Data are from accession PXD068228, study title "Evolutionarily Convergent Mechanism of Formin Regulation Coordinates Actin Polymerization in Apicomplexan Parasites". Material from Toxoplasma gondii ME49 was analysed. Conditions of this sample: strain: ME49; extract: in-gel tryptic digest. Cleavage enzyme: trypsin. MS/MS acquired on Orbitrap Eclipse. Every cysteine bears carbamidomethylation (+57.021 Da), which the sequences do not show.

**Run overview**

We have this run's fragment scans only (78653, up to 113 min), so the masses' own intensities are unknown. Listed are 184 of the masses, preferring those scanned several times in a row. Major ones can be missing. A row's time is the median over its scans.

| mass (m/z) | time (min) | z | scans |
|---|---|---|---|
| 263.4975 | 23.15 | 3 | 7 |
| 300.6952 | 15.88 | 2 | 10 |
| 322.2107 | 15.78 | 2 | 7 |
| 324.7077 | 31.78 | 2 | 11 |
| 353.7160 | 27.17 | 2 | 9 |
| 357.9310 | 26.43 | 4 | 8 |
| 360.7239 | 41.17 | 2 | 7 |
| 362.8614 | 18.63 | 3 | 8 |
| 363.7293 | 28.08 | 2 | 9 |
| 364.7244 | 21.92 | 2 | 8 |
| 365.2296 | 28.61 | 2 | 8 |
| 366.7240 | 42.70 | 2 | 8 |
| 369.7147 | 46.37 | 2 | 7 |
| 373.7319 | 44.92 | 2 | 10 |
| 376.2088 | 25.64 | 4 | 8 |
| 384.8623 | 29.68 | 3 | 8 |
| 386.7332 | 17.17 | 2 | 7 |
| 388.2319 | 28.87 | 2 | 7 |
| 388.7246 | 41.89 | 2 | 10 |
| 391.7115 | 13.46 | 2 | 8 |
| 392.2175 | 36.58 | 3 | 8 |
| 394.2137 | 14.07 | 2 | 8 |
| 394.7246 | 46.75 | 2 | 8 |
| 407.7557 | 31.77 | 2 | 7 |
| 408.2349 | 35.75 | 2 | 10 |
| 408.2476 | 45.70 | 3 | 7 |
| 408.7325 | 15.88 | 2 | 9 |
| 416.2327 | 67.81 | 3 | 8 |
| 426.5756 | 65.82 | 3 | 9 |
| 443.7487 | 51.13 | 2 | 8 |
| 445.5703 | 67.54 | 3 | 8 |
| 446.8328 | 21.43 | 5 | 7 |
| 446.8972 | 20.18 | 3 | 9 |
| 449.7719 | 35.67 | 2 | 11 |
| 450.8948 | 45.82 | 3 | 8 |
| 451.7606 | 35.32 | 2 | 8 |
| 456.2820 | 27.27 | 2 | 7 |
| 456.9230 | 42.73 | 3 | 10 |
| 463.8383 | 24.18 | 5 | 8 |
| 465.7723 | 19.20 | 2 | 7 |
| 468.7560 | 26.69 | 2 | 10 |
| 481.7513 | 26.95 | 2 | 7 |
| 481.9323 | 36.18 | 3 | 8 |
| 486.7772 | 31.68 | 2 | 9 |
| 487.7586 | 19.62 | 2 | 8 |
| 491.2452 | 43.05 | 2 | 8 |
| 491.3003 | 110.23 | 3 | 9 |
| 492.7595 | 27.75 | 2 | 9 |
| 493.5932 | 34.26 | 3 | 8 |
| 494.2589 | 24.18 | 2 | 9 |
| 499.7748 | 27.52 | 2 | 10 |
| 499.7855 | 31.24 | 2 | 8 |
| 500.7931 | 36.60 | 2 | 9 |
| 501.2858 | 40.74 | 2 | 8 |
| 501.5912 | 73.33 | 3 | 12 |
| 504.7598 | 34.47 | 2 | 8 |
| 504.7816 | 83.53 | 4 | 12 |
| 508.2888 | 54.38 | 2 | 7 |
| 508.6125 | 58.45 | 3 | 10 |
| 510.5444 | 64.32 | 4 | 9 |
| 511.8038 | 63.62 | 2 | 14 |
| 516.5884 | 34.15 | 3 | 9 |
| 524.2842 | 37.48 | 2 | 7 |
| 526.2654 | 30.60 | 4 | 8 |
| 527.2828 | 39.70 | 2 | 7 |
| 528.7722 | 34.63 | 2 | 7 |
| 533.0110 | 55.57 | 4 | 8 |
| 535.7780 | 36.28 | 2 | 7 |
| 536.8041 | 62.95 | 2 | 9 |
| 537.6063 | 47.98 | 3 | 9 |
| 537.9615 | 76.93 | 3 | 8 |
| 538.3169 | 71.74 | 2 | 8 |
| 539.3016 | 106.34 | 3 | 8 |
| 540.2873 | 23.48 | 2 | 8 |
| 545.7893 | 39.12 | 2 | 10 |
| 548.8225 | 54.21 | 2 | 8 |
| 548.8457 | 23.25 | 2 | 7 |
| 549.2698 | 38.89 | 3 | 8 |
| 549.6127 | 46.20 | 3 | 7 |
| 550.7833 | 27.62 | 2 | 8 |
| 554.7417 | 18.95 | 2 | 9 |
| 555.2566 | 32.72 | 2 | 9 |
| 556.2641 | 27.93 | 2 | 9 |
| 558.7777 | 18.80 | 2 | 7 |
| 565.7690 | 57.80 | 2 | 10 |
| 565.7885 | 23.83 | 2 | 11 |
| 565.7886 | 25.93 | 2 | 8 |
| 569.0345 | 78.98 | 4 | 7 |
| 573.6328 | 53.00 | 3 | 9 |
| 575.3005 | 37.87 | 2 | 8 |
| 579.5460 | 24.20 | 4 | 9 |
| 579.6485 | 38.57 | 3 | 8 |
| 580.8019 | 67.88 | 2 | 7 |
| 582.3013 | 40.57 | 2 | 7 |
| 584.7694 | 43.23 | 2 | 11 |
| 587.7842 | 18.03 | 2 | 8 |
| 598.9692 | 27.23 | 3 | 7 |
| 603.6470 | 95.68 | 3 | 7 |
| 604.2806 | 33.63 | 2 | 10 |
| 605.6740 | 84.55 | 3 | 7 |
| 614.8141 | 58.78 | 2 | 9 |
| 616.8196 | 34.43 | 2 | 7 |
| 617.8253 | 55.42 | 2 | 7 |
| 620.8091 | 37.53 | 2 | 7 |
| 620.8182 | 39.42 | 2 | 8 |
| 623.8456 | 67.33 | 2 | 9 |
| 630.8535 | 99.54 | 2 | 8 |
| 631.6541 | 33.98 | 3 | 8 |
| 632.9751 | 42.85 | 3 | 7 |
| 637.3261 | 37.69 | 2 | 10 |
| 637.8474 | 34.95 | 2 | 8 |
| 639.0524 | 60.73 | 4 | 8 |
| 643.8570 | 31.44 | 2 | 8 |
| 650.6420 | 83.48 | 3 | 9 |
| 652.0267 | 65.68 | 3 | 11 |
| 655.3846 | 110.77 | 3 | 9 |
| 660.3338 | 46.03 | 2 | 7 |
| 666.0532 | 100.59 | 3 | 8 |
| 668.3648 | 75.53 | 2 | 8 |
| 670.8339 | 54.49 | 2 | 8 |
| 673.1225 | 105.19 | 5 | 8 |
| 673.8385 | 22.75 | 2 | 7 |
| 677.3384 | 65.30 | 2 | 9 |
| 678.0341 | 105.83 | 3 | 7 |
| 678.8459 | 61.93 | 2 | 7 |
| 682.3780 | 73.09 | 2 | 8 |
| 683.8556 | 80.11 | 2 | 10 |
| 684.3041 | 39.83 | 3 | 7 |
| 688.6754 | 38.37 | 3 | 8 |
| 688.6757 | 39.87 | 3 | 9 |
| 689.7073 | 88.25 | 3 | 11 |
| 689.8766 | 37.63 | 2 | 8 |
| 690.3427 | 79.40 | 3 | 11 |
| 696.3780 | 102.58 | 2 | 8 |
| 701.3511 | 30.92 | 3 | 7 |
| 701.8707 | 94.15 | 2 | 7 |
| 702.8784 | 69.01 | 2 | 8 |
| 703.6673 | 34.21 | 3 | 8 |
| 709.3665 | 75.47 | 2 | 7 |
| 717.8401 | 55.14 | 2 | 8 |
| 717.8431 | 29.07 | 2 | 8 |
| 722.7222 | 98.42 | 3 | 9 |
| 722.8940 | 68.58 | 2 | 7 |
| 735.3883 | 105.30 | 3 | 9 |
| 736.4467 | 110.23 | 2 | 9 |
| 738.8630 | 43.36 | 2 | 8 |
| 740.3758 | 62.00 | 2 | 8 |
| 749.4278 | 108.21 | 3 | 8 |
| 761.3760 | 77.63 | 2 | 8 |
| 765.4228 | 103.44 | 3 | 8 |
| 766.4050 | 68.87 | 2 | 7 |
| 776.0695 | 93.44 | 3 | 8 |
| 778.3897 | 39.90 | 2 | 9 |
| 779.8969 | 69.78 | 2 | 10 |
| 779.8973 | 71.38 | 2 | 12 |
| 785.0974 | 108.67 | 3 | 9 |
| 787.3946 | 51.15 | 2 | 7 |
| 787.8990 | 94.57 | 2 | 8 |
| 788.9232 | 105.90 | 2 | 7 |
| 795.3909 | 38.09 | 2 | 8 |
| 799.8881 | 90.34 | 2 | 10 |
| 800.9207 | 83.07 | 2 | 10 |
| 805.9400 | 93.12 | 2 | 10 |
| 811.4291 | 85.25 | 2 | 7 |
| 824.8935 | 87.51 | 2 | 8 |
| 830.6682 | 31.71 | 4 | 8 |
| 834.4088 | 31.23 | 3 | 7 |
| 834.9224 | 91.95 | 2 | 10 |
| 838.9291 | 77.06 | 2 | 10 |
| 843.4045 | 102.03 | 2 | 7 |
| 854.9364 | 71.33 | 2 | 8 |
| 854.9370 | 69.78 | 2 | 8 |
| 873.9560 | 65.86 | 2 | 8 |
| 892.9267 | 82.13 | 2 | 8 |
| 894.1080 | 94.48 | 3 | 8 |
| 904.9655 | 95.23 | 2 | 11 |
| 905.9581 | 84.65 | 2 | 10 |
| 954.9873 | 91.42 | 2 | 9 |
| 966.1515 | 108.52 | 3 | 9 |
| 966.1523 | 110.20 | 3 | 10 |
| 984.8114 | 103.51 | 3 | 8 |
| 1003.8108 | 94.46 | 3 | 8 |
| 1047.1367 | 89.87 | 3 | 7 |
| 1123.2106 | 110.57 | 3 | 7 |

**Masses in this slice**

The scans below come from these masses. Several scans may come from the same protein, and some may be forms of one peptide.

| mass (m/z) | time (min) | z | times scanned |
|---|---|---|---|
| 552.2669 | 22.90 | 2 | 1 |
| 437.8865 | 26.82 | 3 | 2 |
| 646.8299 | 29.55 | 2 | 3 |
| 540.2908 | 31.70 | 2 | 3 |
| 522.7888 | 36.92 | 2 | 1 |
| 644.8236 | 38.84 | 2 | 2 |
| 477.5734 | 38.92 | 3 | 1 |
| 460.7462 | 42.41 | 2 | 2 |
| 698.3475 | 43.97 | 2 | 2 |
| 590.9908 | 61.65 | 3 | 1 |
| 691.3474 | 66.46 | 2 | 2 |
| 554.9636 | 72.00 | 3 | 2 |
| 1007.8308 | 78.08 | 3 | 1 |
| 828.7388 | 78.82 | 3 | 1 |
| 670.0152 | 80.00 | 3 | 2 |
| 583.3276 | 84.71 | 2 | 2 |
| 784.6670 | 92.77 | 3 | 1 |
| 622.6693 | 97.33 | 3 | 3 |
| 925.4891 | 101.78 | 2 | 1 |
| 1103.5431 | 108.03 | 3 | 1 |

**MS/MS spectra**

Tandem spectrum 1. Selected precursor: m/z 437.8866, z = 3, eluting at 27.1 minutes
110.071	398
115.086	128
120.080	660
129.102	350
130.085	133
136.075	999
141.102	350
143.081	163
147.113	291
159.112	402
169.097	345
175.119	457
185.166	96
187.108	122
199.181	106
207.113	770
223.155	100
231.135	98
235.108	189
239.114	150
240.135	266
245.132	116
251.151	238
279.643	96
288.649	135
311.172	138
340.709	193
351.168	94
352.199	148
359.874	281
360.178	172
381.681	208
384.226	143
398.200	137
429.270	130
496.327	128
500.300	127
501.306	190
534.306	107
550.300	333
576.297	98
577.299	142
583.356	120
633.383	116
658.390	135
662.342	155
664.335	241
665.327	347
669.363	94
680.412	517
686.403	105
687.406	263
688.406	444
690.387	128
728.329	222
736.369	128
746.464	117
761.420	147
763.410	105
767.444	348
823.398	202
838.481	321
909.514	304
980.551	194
Marked peaks: [(175.119, "y1 +R"), (550.300, "y4 +LFD"), (665.327, "y5 +D"), (736.369, "y6 +A"), (823.398, "y7 +S"), (239.114, "b2 +TH"), (352.199, "b3 +L"), (245.132, "b4++ +H"), (288.649, "b5++ +S"), (381.681, "b7++ +AD"), (279.643, "b5-H2O++"), (110.071, "immonium H"), (120.080, "immonium F")]
Putative peptide: THLHSADLFDR
Confidence: 0.99
Not ruled out: none found
Likely co-fragmented peptide: YAPAAASPSHLVK (3+), giving y1 147.113, b2 235.108, y4 496.327, y5 583.356, y6 680.412, y7 767.444, y8 838.481, y9 909.514, y10 980.551

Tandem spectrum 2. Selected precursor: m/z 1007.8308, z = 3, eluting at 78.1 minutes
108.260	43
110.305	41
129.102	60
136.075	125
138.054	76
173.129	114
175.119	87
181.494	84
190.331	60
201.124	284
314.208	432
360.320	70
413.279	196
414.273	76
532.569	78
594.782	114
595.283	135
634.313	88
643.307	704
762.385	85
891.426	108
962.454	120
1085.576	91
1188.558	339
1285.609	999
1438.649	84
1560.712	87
Marked peaks: [(175.119, "y1 +R"), (634.313, "y5"), (762.385, "y6 +Q"), (891.426, "y7 +E"), (962.454, "y8 +A"), (1188.558, "y10 +PE"), (594.782, "y10++"), (1285.609, "y11 +P"), (643.307, "y11++"), (1560.712, "y14 +SST"), (201.124, "b2 +SL"), (314.208, "b3 +L"), (413.279, "b4 +V"), (173.129, "a2"), (136.075, "immonium Y"), (595.283, "y10++ iso1")]
Putative peptide: SLLVVTNDNQYTLSSTPPEAEQTETQR
Confidence: 0.90
Not ruled out: none found

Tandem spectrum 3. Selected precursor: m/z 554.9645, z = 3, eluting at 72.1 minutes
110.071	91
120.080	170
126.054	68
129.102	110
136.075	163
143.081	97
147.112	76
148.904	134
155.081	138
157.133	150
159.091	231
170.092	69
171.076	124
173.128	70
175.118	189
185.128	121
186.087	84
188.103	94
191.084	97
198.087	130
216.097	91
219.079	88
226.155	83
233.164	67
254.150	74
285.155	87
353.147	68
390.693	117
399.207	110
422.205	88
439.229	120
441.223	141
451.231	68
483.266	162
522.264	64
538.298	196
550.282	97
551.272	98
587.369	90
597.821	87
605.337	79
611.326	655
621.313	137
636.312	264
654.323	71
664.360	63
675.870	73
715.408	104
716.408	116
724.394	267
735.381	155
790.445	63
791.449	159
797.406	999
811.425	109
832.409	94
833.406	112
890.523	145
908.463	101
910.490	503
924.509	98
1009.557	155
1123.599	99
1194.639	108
Marked peaks: [(175.118, "y1 +R"), (441.223, "y3 +HE"), (611.326, "y5 +GL"), (797.406, "y6 +W"), (399.207, "y6++"), (910.490, "y7 +L"), (1009.557, "y8 +V"), (1123.599, "y9 +N"), (1194.639, "y10 +A"), (597.821, "y10++"), (675.870, "y12++ +GV"), (724.394, "y13++ +P"), (483.266, "y13+++"), (216.097, "b2 +QS"), (654.323, "b7"), (390.693, "y6-NH3++"), (198.087, "b2-H2O"), (353.147, "b4-NH3"), (451.231, "b5-H2O"), (522.264, "b6-H2O"), (636.312, "b7-H2O"), (735.381, "b8-H2O"), (188.103, "a2"), (285.155, "a3"), (155.081, "internal PG"), (186.087, "internal AN"), (254.150, "internal PGV"), (439.229, "internal PGVAN"), (538.298, "internal PGVANV"), (110.071, "immonium H"), (159.091, "immonium W")]
Putative peptide: QSPGVANVLWGLHER
Confidence: 0.99
Not ruled out: none found

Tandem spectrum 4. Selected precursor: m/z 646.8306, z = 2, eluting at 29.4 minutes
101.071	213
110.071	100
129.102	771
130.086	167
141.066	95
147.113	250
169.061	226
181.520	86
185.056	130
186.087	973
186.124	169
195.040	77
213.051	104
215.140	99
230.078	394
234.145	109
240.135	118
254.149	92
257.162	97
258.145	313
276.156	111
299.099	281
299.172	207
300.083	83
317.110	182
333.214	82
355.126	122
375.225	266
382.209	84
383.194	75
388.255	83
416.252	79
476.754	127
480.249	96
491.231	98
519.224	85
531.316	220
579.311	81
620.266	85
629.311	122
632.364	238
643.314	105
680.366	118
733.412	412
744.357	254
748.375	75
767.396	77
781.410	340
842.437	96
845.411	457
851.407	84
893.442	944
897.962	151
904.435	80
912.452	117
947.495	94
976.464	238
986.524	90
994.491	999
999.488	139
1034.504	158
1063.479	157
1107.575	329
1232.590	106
Marked peaks: [(147.113, "y1 +K"), (276.156, "y2 +E"), (375.225, "y3 +V"), (531.316, "y5 +GV"), (632.364, "y6 +T"), (733.412, "y7 +T"), (893.442, "y8 +C"), (994.491, "y9 +T"), (1107.575, "y10 +L"), (186.087, "b2 +AN"), (299.172, "b3 +L"), (129.102, "y1-H2O"), (130.086, "y1-NH3"), (258.145, "y2-H2O"), (169.061, "b2-NH3"), (382.209, "b4-H2O"), (383.194, "b4-NH3"), (999.488, "b10-H2O"), (215.140, "internal LT")]
Putative peptide: ANLTCTTGVVEK
Confidence: 0.99
Not ruled out: none found

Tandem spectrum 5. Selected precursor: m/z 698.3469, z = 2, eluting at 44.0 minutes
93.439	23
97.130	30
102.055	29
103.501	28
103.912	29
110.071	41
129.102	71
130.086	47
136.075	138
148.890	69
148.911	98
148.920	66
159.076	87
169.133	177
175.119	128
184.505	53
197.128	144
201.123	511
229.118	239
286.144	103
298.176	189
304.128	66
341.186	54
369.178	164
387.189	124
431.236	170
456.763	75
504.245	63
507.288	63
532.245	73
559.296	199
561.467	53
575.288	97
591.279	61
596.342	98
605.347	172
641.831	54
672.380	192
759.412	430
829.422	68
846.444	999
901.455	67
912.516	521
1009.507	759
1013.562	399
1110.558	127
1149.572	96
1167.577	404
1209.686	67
Marked peaks: [(175.119, "y1 +R"), (431.236, "y3 +QQ"), (559.296, "y4 +Q"), (672.380, "y5 +L"), (759.412, "y6 +S"), (846.444, "y7 +S"), (1009.507, "y8 +Y"), (1110.558, "y9 +T"), (1167.577, "y10 +G"), (229.118, "b2 +DL"), (286.144, "b3 +G"), (387.189, "b4 +T"), (829.422, "y7-NH3"), (1149.572, "y10-H2O"), (575.288, "y10-H2O++"), (369.178, "b4-H2O"), (532.245, "b5-H2O"), (201.123, "a2"), (159.076, "internal GT"), (136.075, "immonium Y")]
Putative peptide: DLGTYSSLQQQR
Confidence: 0.99
Not ruled out: none found

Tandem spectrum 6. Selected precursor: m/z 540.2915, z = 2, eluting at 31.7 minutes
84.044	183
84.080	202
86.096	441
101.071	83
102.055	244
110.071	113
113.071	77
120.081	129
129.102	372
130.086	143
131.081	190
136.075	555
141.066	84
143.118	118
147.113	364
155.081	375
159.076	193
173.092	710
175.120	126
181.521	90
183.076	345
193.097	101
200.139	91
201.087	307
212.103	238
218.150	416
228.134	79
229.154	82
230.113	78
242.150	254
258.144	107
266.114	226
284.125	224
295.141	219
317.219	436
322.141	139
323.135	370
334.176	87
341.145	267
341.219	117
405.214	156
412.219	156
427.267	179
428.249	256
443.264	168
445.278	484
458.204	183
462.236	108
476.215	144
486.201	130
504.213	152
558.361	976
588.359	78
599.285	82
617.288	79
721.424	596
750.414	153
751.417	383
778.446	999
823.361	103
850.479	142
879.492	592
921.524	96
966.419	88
Marked peaks: [(147.113, "y1 +K"), (218.150, "y2 +A"), (317.219, "y3 +V"), (445.278, "y4 +Q"), (558.361, "y5 +I"), (721.424, "y6 +Y"), (778.446, "y7 +G"), (879.492, "y8 +T"), (201.087, "b2 +EA"), (129.102, "y1-H2O"), (130.086, "y1-NH3"), (200.139, "y2-H2O"), (427.267, "y4-H2O"), (428.249, "y4-NH3"), (183.076, "b2-H2O"), (284.125, "b3-H2O"), (341.145, "b4-H2O"), (504.213, "b5-H2O"), (617.288, "b6-H2O"), (102.055, "a1"), (173.092, "a2"), (131.081, "internal TG-CO"), (141.066, "internal TG-H2O"), (159.076, "internal TG"), (212.103, "internal ATG-H2O"), (228.134, "internal QV"), (230.113, "internal ATG"), (242.150, "internal IQ"), (322.141, "internal TGY"), (334.176, "internal GYI"), (341.219, "internal IQV"), (405.214, "internal YIQ"), (462.236, "internal GYIQ"), (84.044, "immonium E-H2O"), (84.080, "immonium K-NH3"), (86.096, "immonium L/I"), (101.071, "immonium Q"), (136.075, "immonium Y")]
Putative peptide: EATGYIQVAK
Confidence: 0.99
Not ruled out: none found

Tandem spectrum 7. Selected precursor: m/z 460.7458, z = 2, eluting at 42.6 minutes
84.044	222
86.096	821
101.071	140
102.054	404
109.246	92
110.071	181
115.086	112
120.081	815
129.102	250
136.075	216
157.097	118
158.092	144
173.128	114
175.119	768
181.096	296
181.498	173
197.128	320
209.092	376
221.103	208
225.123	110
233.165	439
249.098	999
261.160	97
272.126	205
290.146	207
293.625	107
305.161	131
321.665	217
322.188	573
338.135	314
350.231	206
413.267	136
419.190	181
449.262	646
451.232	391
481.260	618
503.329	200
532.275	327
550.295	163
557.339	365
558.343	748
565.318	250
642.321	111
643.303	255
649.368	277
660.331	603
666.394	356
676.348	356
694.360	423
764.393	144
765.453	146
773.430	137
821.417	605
Marked peaks: [(175.119, "y1 +R"), (290.146, "y2 +D"), (419.190, "y3 +E"), (532.275, "y4 +I"), (660.331, "y5 +Q"), (261.160, "b2 +FL"), (158.092, "y1-NH3"), (642.321, "y5-H2O"), (643.303, "y5-NH3"), (321.665, "y5-H2O++"), (233.165, "a2"), (84.044, "immonium E-H2O"), (86.096, "immonium L/I"), (101.071, "immonium Q"), (102.054, "immonium E"), (120.081, "immonium F")]
Putative peptide: FLQIEDR
Confidence: 0.99
Not ruled out: none found

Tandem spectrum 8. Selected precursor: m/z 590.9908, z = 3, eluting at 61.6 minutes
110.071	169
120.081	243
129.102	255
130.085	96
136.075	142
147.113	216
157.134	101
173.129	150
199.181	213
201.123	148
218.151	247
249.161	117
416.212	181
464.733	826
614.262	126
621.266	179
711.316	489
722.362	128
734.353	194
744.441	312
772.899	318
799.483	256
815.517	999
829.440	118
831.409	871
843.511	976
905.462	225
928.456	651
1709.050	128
Marked peaks: [(147.113, "y1 +K"), (218.151, "y2 +A"), (621.266, "y5 +CQD"), (734.353, "y6 +L"), (831.409, "y7 +P"), (928.456, "y8 +P"), (464.733, "y8++"), (772.899, "y13++"), (829.440, "y14++ +L"), (744.441, "b6"), (843.511, "b7 +V"), (129.102, "y1-H2O"), (130.085, "y1-NH3"), (201.123, "y2-NH3"), (199.181, "a2"), (815.517, "a7"), (614.262, "internal PLCQD"), (711.316, "internal PPLCQD"), (136.075, "immonium Y")]
Putative peptide: LLYRPTVPPLCQDAK
Confidence: 0.99
Not ruled out: none found

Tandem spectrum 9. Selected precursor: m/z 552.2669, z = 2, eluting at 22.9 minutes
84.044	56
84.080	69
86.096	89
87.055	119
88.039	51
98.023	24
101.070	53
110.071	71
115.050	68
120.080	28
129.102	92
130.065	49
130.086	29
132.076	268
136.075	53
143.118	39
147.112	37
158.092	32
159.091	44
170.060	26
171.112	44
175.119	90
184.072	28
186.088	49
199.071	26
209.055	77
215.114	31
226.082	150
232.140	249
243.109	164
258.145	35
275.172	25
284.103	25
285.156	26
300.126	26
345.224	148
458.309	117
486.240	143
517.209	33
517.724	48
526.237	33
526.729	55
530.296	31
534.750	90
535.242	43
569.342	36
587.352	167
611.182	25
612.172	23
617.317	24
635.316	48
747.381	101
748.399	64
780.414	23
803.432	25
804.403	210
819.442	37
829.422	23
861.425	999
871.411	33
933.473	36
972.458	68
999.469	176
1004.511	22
Marked peaks: [(175.119, "y1 +R"), (232.140, "y2 +G"), (345.224, "y3 +I"), (458.309, "y4 +L"), (587.352, "y5 +E"), (747.381, "y6 +C"), (804.403, "y7 +G"), (861.425, "y8 +G"), (243.109, "b2 +NQ"), (158.092, "y1-NH3"), (569.342, "y5-H2O"), (972.458, "y9-NH3"), (486.240, "y9-H2O++"), (226.082, "b2-NH3"), (87.055, "a1"), (215.114, "a2"), (115.050, "internal GG"), (143.118, "internal IG-CO"), (171.112, "internal IG"), (186.088, "internal QG"), (84.044, "immonium E-H2O"), (86.096, "immonium L/I"), (101.070, "immonium Q")]
Putative peptide: NQGGCELIGR
Confidence: 0.99
Not ruled out: none found

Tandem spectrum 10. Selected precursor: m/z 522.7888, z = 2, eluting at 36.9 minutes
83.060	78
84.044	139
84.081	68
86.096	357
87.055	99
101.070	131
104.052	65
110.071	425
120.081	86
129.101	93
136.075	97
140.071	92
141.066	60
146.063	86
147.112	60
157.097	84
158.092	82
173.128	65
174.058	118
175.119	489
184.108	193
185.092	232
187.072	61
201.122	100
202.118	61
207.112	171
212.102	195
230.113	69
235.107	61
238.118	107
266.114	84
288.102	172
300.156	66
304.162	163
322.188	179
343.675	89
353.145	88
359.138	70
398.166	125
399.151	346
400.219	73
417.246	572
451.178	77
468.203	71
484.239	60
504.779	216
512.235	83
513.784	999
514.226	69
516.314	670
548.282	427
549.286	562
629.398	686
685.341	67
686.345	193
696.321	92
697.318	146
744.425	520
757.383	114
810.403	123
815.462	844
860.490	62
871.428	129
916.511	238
Marked peaks: [(175.119, "y1 +R"), (304.162, "y2 +E"), (417.246, "y3 +I"), (516.314, "y4 +V"), (629.398, "y5 +L"), (744.425, "y6 +D"), (815.462, "y7 +A"), (916.511, "y8 +T"), (230.113, "b2 +QT"), (158.092, "y1-NH3"), (400.219, "y3-NH3"), (212.102, "b2-H2O"), (398.166, "b4-H2O"), (399.151, "b4-NH3"), (512.235, "b5-NH3"), (101.070, "a1"), (202.118, "a2"), (513.784, "p-H2O++"), (187.072, "internal AD"), (300.156, "internal ADL"), (84.044, "immonium E-H2O"), (86.096, "immonium L/I")]
Putative peptide: QTADLVIER
Confidence: 0.99
Not ruled out: none found

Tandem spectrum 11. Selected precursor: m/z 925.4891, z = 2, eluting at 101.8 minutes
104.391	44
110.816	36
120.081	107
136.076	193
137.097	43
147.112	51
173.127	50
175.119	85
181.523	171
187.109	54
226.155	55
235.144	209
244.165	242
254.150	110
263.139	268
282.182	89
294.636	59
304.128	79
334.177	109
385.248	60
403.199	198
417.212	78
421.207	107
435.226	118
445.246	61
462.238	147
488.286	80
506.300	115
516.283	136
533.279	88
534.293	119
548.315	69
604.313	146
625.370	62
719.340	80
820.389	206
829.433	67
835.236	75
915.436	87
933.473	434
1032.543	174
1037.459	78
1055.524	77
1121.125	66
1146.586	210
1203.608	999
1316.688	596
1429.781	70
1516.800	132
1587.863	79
Marked peaks: [(147.112, "y1 +K"), (244.165, "y2 +P"), (462.238, "y4 +SM"), (533.279, "y5 +A"), (604.313, "y6 +A"), (719.340, "y7 +D"), (820.389, "y8 +T"), (933.473, "y9 +L"), (1032.543, "y10 +V"), (1146.586, "y11 +N"), (1203.608, "y12 +G"), (1316.688, "y13 +I"), (1429.781, "y14 +L"), (1516.800, "y15 +S"), (263.139, "b2 +VY"), (334.177, "b3 +A"), (421.207, "b4 +S"), (534.293, "b5 +L"), (226.155, "y2-H2O"), (403.199, "b4-H2O"), (516.283, "b5-H2O"), (235.144, "a2"), (506.300, "a5"), (385.248, "internal ASLI"), (435.226, "internal YASL"), (136.076, "immonium Y")]
Putative peptide: VYASLIGNVLTDAASMPK
Confidence: 0.99
Not ruled out: none found

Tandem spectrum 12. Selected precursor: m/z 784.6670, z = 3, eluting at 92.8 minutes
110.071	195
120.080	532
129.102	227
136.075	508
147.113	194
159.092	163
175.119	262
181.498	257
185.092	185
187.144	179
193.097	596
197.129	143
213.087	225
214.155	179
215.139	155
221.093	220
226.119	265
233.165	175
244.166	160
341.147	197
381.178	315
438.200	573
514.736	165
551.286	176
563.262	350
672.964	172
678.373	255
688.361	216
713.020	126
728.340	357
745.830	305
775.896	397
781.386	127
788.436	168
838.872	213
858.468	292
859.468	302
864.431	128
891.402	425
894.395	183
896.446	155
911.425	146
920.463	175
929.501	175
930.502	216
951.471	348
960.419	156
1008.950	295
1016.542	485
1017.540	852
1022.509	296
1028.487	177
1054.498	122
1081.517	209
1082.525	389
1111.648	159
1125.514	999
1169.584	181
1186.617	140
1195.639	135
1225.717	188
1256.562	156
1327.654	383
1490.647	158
Marked peaks: [(175.119, "y1 +R"), (728.340, "y6"), (891.402, "y7 +Y"), (514.736, "y8++ +H"), (1125.514, "y9 +P"), (563.262, "y9++"), (1256.562, "y10 +M"), (1490.647, "y12 +SF"), (745.830, "y12++"), (838.872, "y13++ +W"), (960.419, "y15++ +DQ"), (1008.950, "y16++ +P"), (672.964, "y16+++"), (221.093, "b2 +GY"), (894.395, "y14-NH3++"), (193.097, "a2"), (341.147, "internal PDQ"), (110.071, "immonium H"), (120.080, "immonium F"), (136.075, "immonium Y"), (159.092, "immonium W")]
Putative peptide: GYDPDQWSFMPHYFGYEGR
Confidence: 0.99
Not ruled out: none found

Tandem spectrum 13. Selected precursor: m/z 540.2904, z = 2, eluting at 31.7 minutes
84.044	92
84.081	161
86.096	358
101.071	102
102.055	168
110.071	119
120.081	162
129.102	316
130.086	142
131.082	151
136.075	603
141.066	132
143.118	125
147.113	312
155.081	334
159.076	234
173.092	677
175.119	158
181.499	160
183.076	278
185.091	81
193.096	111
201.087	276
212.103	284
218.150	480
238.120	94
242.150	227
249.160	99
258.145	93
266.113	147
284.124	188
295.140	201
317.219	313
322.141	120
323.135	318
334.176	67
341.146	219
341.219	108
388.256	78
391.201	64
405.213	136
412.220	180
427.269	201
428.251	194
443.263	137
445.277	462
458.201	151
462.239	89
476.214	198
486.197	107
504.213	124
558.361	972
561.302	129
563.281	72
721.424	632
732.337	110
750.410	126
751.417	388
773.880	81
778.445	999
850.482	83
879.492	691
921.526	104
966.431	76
Same precursor as scan 6 and at about the same time. The peaks in common include that scan's y1, y2, y3, y4, y5, y6, y7 and y8.
Marked peaks: [(147.113, "y1 +K"), (218.150, "y2 +A"), (317.219, "y3 +V"), (445.277, "y4 +Q"), (558.361, "y5 +I"), (721.424, "y6 +Y"), (778.445, "y7 +G"), (879.492, "y8 +T"), (201.087, "b2 +EA"), (129.102, "y1-H2O"), (130.086, "y1-NH3"), (427.269, "y4-H2O"), (428.251, "y4-NH3"), (183.076, "b2-H2O"), (284.124, "b3-H2O"), (341.146, "b4-H2O"), (504.213, "b5-H2O"), (102.055, "a1"), (173.092, "a2"), (131.082, "internal TG-CO"), (141.066, "internal TG-H2O"), (159.076, "internal TG"), (242.150, "internal IQ"), (322.141, "internal TGY"), (334.176, "internal GYI"), (341.219, "internal IQV"), (405.213, "internal YIQ"), (84.044, "immonium E-H2O"), (84.081, "immonium K-NH3"), (86.096, "immonium L/I"), (101.071, "immonium Q"), (136.075, "immonium Y")]
Putative peptide: EATGYIQVAK
Confidence: 0.99
Not ruled out: none found

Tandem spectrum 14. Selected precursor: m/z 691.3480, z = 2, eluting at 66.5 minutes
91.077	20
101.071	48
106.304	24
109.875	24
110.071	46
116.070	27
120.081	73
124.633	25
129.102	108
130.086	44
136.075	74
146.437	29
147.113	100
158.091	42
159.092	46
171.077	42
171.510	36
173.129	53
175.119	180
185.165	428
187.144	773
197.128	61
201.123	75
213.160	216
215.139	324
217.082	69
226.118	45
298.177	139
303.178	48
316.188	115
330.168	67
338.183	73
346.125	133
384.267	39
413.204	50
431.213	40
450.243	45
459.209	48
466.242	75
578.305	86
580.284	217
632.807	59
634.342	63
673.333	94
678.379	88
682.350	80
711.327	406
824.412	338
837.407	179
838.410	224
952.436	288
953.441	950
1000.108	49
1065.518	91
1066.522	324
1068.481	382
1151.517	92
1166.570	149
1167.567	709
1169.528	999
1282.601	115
Marked peaks: [(175.119, "y1 +R"), (338.183, "y2 +Y"), (466.242, "y3 +Q"), (580.284, "y4 +N"), (711.327, "y5 +M"), (824.412, "y6 +L"), (1068.481, "y8 +DE"), (1169.528, "y9 +T"), (1282.601, "y10 +L"), (213.160, "b2 +VL"), (158.091, "y1-NH3"), (1151.517, "y9-H2O"), (632.807, "y10-H2O++"), (185.165, "a2"), (187.144, "internal LT-CO"), (197.128, "internal LT-H2O"), (215.139, "internal LT"), (217.082, "internal TD"), (330.168, "internal LTD"), (346.125, "internal TDE"), (459.209, "internal LTDE"), (101.071, "immonium Q"), (136.075, "immonium Y")]
Putative peptide: VLTDELMNQYR
Confidence: 0.90
Not ruled out: none found

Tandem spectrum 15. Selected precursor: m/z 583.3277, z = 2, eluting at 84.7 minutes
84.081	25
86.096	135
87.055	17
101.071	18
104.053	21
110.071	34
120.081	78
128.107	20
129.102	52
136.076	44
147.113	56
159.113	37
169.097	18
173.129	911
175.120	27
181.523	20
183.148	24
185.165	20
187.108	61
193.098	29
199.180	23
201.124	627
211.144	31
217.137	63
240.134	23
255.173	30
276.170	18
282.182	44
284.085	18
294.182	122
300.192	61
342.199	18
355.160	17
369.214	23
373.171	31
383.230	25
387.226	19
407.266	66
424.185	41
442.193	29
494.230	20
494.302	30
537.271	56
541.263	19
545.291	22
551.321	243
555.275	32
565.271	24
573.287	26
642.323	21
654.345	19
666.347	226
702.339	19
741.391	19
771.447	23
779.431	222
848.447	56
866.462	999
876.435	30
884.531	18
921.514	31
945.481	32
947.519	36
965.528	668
Marked peaks: [(147.113, "y1 +K"), (294.182, "y2 +F"), (407.266, "y3 +L"), (494.302, "y4 +S"), (551.321, "y5 +G"), (666.347, "y6 +D"), (779.431, "y7 +L"), (866.462, "y8 +S"), (965.528, "y9 +V"), (201.124, "b2 +SL"), (300.192, "b3 +V"), (387.226, "b4 +S"), (129.102, "y1-H2O"), (276.170, "y2-H2O"), (848.447, "y8-H2O"), (947.519, "y9-H2O"), (282.182, "b3-H2O"), (369.214, "b4-H2O"), (654.345, "b7-H2O"), (173.129, "a2"), (159.113, "internal VS-CO"), (169.097, "internal VS-H2O"), (187.108, "internal VS"), (373.171, "internal SLDG"), (84.081, "immonium K-NH3"), (86.096, "immonium L/I"), (120.081, "immonium F")]
Putative peptide: SLVSLDGSLFK
Confidence: 0.99
Not ruled out: none found

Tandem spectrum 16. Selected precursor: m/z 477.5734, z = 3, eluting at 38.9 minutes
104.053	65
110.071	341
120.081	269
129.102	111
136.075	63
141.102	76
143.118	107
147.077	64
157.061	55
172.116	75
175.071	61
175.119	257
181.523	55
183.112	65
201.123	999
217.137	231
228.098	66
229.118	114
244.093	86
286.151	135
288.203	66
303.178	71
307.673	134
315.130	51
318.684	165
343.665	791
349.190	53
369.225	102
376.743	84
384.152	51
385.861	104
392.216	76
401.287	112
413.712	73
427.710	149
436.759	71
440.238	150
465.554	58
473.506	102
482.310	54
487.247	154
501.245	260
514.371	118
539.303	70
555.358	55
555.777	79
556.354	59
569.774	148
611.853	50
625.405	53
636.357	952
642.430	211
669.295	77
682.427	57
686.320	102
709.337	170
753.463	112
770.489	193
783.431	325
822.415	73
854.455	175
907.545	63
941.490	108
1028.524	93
Marked peaks: [(175.119, "y1 +R"), (303.178, "y2 +Q"), (440.238, "y3 +H"), (539.303, "y4 +V"), (636.357, "y5 +P"), (318.684, "y5++"), (783.431, "y6 +F"), (392.216, "y6++"), (854.455, "y7 +A"), (941.490, "y8 +S"), (1028.524, "y9 +S"), (229.118, "b2 +DL"), (286.151, "y2-NH3"), (201.123, "a2"), (147.077, "internal SS-CO"), (157.061, "internal SS-H2O"), (175.071, "internal SS"), (110.071, "immonium H"), (120.081, "immonium F")]
Putative peptide: DLSSSSAFPVHQR
Confidence: 0.99
Not ruled out: none found
Likely co-fragmented peptide: RREEDPAFHQQLLLR (4+), giving y2 288.203, y3 401.287, y4 514.371, y5 642.430, b5 686.320, y6 770.489, y7 907.545

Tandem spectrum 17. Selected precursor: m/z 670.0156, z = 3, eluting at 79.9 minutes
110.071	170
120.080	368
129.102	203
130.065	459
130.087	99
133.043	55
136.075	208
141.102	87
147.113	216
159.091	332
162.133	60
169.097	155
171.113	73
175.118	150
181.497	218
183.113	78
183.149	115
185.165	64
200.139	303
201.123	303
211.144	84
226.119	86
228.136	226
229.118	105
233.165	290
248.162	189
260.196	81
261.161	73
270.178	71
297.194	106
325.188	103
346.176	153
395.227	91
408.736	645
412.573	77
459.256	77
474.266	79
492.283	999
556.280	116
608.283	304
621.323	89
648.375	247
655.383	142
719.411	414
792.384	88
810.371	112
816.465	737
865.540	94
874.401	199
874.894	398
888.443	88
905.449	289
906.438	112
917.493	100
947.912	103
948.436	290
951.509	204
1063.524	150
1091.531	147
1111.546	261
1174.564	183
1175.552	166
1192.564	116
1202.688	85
Marked peaks: [(147.113, "y1 +K"), (248.162, "y2 +T"), (395.227, "y3 +F"), (492.283, "y4 +P"), (648.375, "y6 +GV"), (719.411, "y7 +A"), (816.465, "y8 +P"), (408.736, "y8++"), (459.256, "y9++ +T"), (228.136, "b2 +NL"), (608.283, "b5 +DQH"), (905.449, "b8 +PSL"), (1091.531, "b9 +W"), (1192.564, "b10 +T"), (129.102, "y1-H2O"), (130.087, "y1-NH3"), (474.266, "y4-H2O"), (1174.564, "b10-H2O"), (1175.552, "b10-NH3"), (200.139, "a2"), (141.102, "internal PA-CO"), (169.097, "internal PA"), (183.113, "internal SL-H2O"), (201.123, "internal SL"), (226.119, "internal PAG"), (229.118, "internal LD"), (325.188, "internal PAGV"), (346.176, "internal PFT"), (110.071, "immonium H"), (120.080, "immonium F"), (159.091, "immonium W")]
Putative peptide: NLDQHPSLWTPAGVPFTK
Confidence: 0.99
Not ruled out: none found

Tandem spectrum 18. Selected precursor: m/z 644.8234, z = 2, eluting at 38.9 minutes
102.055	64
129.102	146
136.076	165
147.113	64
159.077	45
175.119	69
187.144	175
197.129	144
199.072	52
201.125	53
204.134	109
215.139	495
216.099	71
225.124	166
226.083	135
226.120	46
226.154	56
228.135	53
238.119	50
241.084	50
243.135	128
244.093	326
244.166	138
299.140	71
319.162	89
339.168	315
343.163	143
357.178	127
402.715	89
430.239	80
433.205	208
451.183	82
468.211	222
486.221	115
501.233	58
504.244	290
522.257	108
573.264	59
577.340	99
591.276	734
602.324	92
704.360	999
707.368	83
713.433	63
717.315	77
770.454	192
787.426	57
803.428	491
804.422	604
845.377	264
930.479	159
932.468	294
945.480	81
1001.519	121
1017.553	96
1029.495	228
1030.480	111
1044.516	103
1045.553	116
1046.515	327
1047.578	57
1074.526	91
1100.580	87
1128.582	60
Marked peaks: [(147.113, "y1 +K"), (204.134, "y2 +G"), (319.162, "y3 +D"), (433.205, "y4 +N"), (504.244, "y5 +A"), (591.276, "y6 +S"), (704.360, "y7 +L"), (803.428, "y8 +V"), (932.468, "y9 +E"), (1046.515, "y10 +N"), (243.135, "b2 +EL"), (357.178, "b3 +N"), (486.221, "b4 +E"), (129.102, "y1-H2O"), (573.264, "y6-H2O"), (1029.495, "y10-NH3"), (225.124, "b2-H2O"), (339.168, "b3-H2O"), (468.211, "b4-H2O"), (102.055, "a1"), (215.139, "a2"), (159.077, "internal SA"), (201.125, "internal LS"), (216.099, "internal NE-CO"), (226.083, "internal NE-H2O"), (228.135, "internal LN"), (244.093, "internal NE"), (343.163, "internal NEV")]
Putative peptide: ELNEVLSANDGK
Confidence: 0.99
Not ruled out: none found

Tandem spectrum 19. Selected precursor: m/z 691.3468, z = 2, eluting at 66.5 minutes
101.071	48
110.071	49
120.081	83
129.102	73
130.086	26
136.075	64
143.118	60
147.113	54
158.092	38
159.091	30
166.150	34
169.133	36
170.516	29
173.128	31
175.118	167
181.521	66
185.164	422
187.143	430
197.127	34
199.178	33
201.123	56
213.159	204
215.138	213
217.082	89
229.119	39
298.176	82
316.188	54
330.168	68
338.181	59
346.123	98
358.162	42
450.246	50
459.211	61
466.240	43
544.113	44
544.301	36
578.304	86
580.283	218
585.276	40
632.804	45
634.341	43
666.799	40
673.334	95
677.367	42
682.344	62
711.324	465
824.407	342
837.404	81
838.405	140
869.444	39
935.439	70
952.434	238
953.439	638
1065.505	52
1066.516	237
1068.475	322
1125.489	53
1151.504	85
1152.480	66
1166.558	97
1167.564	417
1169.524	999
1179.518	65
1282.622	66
The same precursor as scan 14 and at about the same time. Shared peaks include scan 14's y1, y2, y3, y4, y5, y6, y8 and y9.
Marked peaks: [(175.118, "y1 +R"), (338.181, "y2 +Y"), (466.240, "y3 +Q"), (580.283, "y4 +N"), (711.324, "y5 +M"), (824.407, "y6 +L"), (1068.475, "y8 +DE"), (1169.524, "y9 +T"), (213.159, "b2 +VL"), (158.092, "y1-NH3"), (935.439, "y7-H2O"), (1151.504, "y9-H2O"), (632.804, "y10-H2O++"), (185.164, "a2"), (187.143, "internal LT-CO"), (197.127, "internal LT-H2O"), (215.138, "internal LT"), (217.082, "internal TD"), (330.168, "internal LTD"), (346.123, "internal TDE"), (358.162, "internal DEL"), (459.211, "internal LTDE"), (101.071, "immonium Q"), (136.075, "immonium Y")]
Putative peptide: VLTDELMNQYR
Confidence: 0.90
Not ruled out: none found

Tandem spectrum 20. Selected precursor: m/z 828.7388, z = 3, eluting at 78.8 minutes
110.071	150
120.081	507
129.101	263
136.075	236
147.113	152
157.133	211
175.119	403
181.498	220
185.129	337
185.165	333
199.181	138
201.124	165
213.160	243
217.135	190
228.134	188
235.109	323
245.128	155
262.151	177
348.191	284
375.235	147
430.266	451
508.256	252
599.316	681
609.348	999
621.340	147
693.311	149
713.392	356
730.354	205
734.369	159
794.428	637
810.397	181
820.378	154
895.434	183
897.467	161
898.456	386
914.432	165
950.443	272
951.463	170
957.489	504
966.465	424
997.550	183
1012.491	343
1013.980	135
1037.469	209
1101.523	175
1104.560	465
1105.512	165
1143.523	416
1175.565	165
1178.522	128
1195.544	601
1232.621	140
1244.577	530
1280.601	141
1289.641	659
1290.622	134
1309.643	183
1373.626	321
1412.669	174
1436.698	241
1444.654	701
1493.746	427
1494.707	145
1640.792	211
Marked peaks: [(175.119, "y1 +R"), (262.151, "y2 +S"), (375.235, "y3 +L"), (609.348, "y5 +PH"), (794.428, "y7 +GQ"), (957.489, "y8 +Y"), (1104.560, "y9 +F"), (1232.621, "y11 +GA"), (1289.641, "y12 +G"), (1436.698, "y13 +F"), (1640.792, "y15 +FG"), (1013.980, "y19++"), (185.129, "b2 +LA"), (245.128, "y2-NH3"), (157.133, "a2"), (110.071, "immonium H"), (120.081, "immonium F"), (136.075, "immonium Y")]
Putative peptide: LASSVGSQNFGFGGAFYGQPHLSR
Confidence: 0.99
Not ruled out: none found

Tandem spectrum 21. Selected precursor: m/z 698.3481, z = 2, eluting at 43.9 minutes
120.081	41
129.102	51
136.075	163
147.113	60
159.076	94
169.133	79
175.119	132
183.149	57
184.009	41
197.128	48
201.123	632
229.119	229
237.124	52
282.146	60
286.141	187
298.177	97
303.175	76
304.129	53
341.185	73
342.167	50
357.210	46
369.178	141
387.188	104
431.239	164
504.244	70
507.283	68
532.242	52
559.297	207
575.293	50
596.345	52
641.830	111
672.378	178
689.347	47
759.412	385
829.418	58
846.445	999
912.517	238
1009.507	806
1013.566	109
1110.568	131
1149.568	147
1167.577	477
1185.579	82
Same precursor as scan 5 and at about the same time. Recurring here: that scan's y1, y3, y4, y5, y6, y7, y8 and y10.
Marked peaks: [(175.119, "y1 +R"), (303.175, "y2 +Q"), (431.239, "y3 +Q"), (559.297, "y4 +Q"), (672.378, "y5 +L"), (759.412, "y6 +S"), (846.445, "y7 +S"), (1009.507, "y8 +Y"), (1167.577, "y10 +GT"), (229.119, "b2 +DL"), (286.141, "b3 +G"), (387.188, "b4 +T"), (829.418, "y7-NH3"), (1149.568, "y10-H2O"), (575.293, "y10-H2O++"), (369.178, "b4-H2O"), (532.242, "b5-H2O"), (201.123, "a2"), (689.347, "p-H2O++"), (159.076, "internal GT"), (136.075, "immonium Y")]
Putative peptide: DLGTYSSLQQQR
Confidence: 0.99
Not ruled out: none found

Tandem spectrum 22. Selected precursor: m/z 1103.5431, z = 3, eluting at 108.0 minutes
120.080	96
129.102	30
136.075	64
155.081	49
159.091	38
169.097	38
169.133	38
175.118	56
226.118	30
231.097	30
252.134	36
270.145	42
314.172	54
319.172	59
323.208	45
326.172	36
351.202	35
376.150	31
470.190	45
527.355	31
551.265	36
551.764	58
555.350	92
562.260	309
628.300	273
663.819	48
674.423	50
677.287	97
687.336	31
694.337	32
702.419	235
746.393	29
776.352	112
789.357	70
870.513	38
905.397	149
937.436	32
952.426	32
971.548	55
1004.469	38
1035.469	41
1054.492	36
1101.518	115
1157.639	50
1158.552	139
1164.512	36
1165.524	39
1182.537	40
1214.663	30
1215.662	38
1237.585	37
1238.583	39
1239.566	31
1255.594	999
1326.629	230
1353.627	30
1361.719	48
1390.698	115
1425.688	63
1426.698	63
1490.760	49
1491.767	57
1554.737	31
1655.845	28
Marked peaks: [(175.118, "y1 +R"), (319.172, "y3 +GS"), (562.260, "y6 +GGE"), (677.287, "y7 +D"), (776.352, "y8 +V"), (905.397, "y9 +E"), (1004.469, "y10 +V"), (1101.518, "y11 +P"), (551.265, "y11++"), (1158.552, "y12 +G"), (1255.594, "y13 +P"), (628.300, "y13++"), (1326.629, "y14 +A"), (663.819, "y14++"), (1425.688, "y15 +V"), (1554.737, "y16 +E"), (555.350, "b5"), (702.419, "b6 +F"), (870.513, "b8 +PA"), (971.548, "b9 +T"), (1157.639, "b10 +W"), (1214.663, "b11 +G"), (1361.719, "b12 +F"), (1490.760, "b13 +E"), (1237.585, "y13-H2O"), (1238.583, "y13-NH3"), (527.355, "a5"), (674.423, "a6"), (155.081, "internal PG"), (169.097, "internal PA"), (226.118, "internal APG"), (231.097, "internal TE"), (252.134, "internal PGP"), (270.145, "internal PAT"), (314.172, "internal LEA"), (326.172, "internal PVE"), (351.202, "internal PGPV"), (120.080, "immonium F"), (136.075, "immonium Y"), (159.091, "immonium W"), (1215.662, "b11 iso1"), (1426.698, "y15 iso1"), (1491.767, "b13 iso1")]
Putative peptide: KLEALFPATWGFEYTEVAPGPVEVDGGEGSR
Confidence: 0.99
Not ruled out: none found

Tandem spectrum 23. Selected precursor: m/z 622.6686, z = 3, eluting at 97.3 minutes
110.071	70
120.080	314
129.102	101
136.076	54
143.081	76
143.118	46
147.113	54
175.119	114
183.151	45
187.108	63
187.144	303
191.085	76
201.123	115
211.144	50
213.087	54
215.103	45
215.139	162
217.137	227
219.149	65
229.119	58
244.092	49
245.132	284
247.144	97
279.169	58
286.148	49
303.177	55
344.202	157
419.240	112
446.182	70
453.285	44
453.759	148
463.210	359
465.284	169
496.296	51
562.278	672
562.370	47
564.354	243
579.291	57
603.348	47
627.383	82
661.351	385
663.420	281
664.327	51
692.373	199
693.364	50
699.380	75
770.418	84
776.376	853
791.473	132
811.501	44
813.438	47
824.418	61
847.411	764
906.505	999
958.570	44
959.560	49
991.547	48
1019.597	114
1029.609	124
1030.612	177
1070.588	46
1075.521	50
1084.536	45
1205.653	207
Marked peaks: [(175.119, "y1 +R"), (303.177, "y2 +Q"), (463.210, "y3 +C"), (562.278, "y4 +V"), (661.351, "y5 +V"), (776.376, "y6 +D"), (847.411, "y7 +A"), (1075.521, "y9 +DI"), (215.139, "b2 +TL"), (465.284, "b4 +LH"), (564.354, "b5 +V"), (663.420, "b6 +V"), (791.473, "b7 +Q"), (906.505, "b8 +D"), (453.759, "b8++"), (1019.597, "b9 +I"), (1205.653, "b11 +AD"), (286.148, "y2-NH3"), (446.182, "y3-NH3"), (187.144, "a2"), (187.108, "internal DV-CO"), (201.123, "internal DI-CO"), (215.103, "internal DV"), (229.119, "internal DI"), (244.092, "internal QD"), (110.071, "immonium H")]
Putative peptide: TLLHVVQDIADVVCQR
Confidence: 0.99
Not ruled out: none found

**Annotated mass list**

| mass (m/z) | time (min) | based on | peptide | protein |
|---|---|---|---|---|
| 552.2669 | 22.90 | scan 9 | NQGGCELIGR | Probable ATP-dependent 6-phosphofructokinase (A0A125YZ29) |
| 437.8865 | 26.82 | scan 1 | THLHSADLFDR | Probable ATP-dependent 6-phosphofructokinase (A0A125YZ29) |
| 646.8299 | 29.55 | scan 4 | ANLTCTTGVVEK | Probable ATP-dependent 6-phosphofructokinase (A0A125YZ29) |
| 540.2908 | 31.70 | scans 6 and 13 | EATGYIQVAK | Probable ATP-dependent 6-phosphofructokinase (A0A125YZ29) |
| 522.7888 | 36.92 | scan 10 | QTADLVIER | Probable ATP-dependent 6-phosphofructokinase (A0A125YZ29) |
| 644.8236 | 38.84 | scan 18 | ELNEVLSANDGK | Probable ATP-dependent 6-phosphofructokinase (A0A125YZ29) |
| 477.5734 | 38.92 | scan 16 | DLSSSSAFPVHQR | Probable ATP-dependent 6-phosphofructokinase (A0A125YZ29) |
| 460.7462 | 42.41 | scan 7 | FLQIEDR | Probable ATP-dependent 6-phosphofructokinase (A0A125YZ29) |
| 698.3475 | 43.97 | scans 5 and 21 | DLGTYSSLQQQR | Probable ATP-dependent 6-phosphofructokinase (A0A125YZ29) |
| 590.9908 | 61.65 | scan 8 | LLYRPTVPPLCQDAK | Probable ATP-dependent 6-phosphofructokinase (A0A125YZ29) |
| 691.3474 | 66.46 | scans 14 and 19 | VLTDELMNQYR | Probable ATP-dependent 6-phosphofructokinase (A0A125YZ29) |
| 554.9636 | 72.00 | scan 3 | QSPGVANVLWGLHER | Probable ATP-dependent 6-phosphofructokinase (A0A125YZ29) |
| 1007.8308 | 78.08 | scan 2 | SLLVVTNDNQYTLSSTPPEAEQTETQR | Probable ATP-dependent 6-phosphofructokinase (A0A125YZ29) |
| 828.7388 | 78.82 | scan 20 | LASSVGSQNFGFGGAFYGQPHLSR | Probable ATP-dependent 6-phosphofructokinase (A0A125YZ29) |
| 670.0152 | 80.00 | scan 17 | NLDQHPSLWTPAGVPFTK | Probable ATP-dependent 6-phosphofructokinase (A0A125YZ29) |
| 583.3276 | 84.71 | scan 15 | SLVSLDGSLFK | Probable ATP-dependent 6-phosphofructokinase (A0A125YZ29) |
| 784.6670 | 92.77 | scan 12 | GYDPDQWSFMPHYFGYEGR | Probable ATP-dependent 6-phosphofructokinase (A0A125YZ29) |
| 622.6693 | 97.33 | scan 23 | TLLHVVQDIADVVCQR | Probable ATP-dependent 6-phosphofructokinase (A0A125YZ29) |
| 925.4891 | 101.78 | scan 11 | VYASLIGNVLTDAASMPK | Probable ATP-dependent 6-phosphofructokinase (A0A125YZ29) |
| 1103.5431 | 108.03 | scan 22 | KLEALFPATWGFEYTEVAPGPVEVDGGEGSR | Probable ATP-dependent 6-phosphofructokinase (A0A125YZ29) |

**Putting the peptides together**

- Scans 1, 2, 3, 4, 5, 6, 7, 8, 9, 10, 11, 12, 13, 14, 15, 16, 17, 18, 19, 20, 21, 22 and 23: 20 peptides of Probable ATP-dependent 6-phosphofructokinase (TGME49_240890, A0A125YZ29). These scans cover residues 20-46, 86-122, 128-138, 192-222, 278-288, 444-452, 481-492, 521-530, 549-567, 603-620, 639-649, 700-738, 799-813, 835-841, 848-857, 940-957 and 997-1012 of its 1399 residues.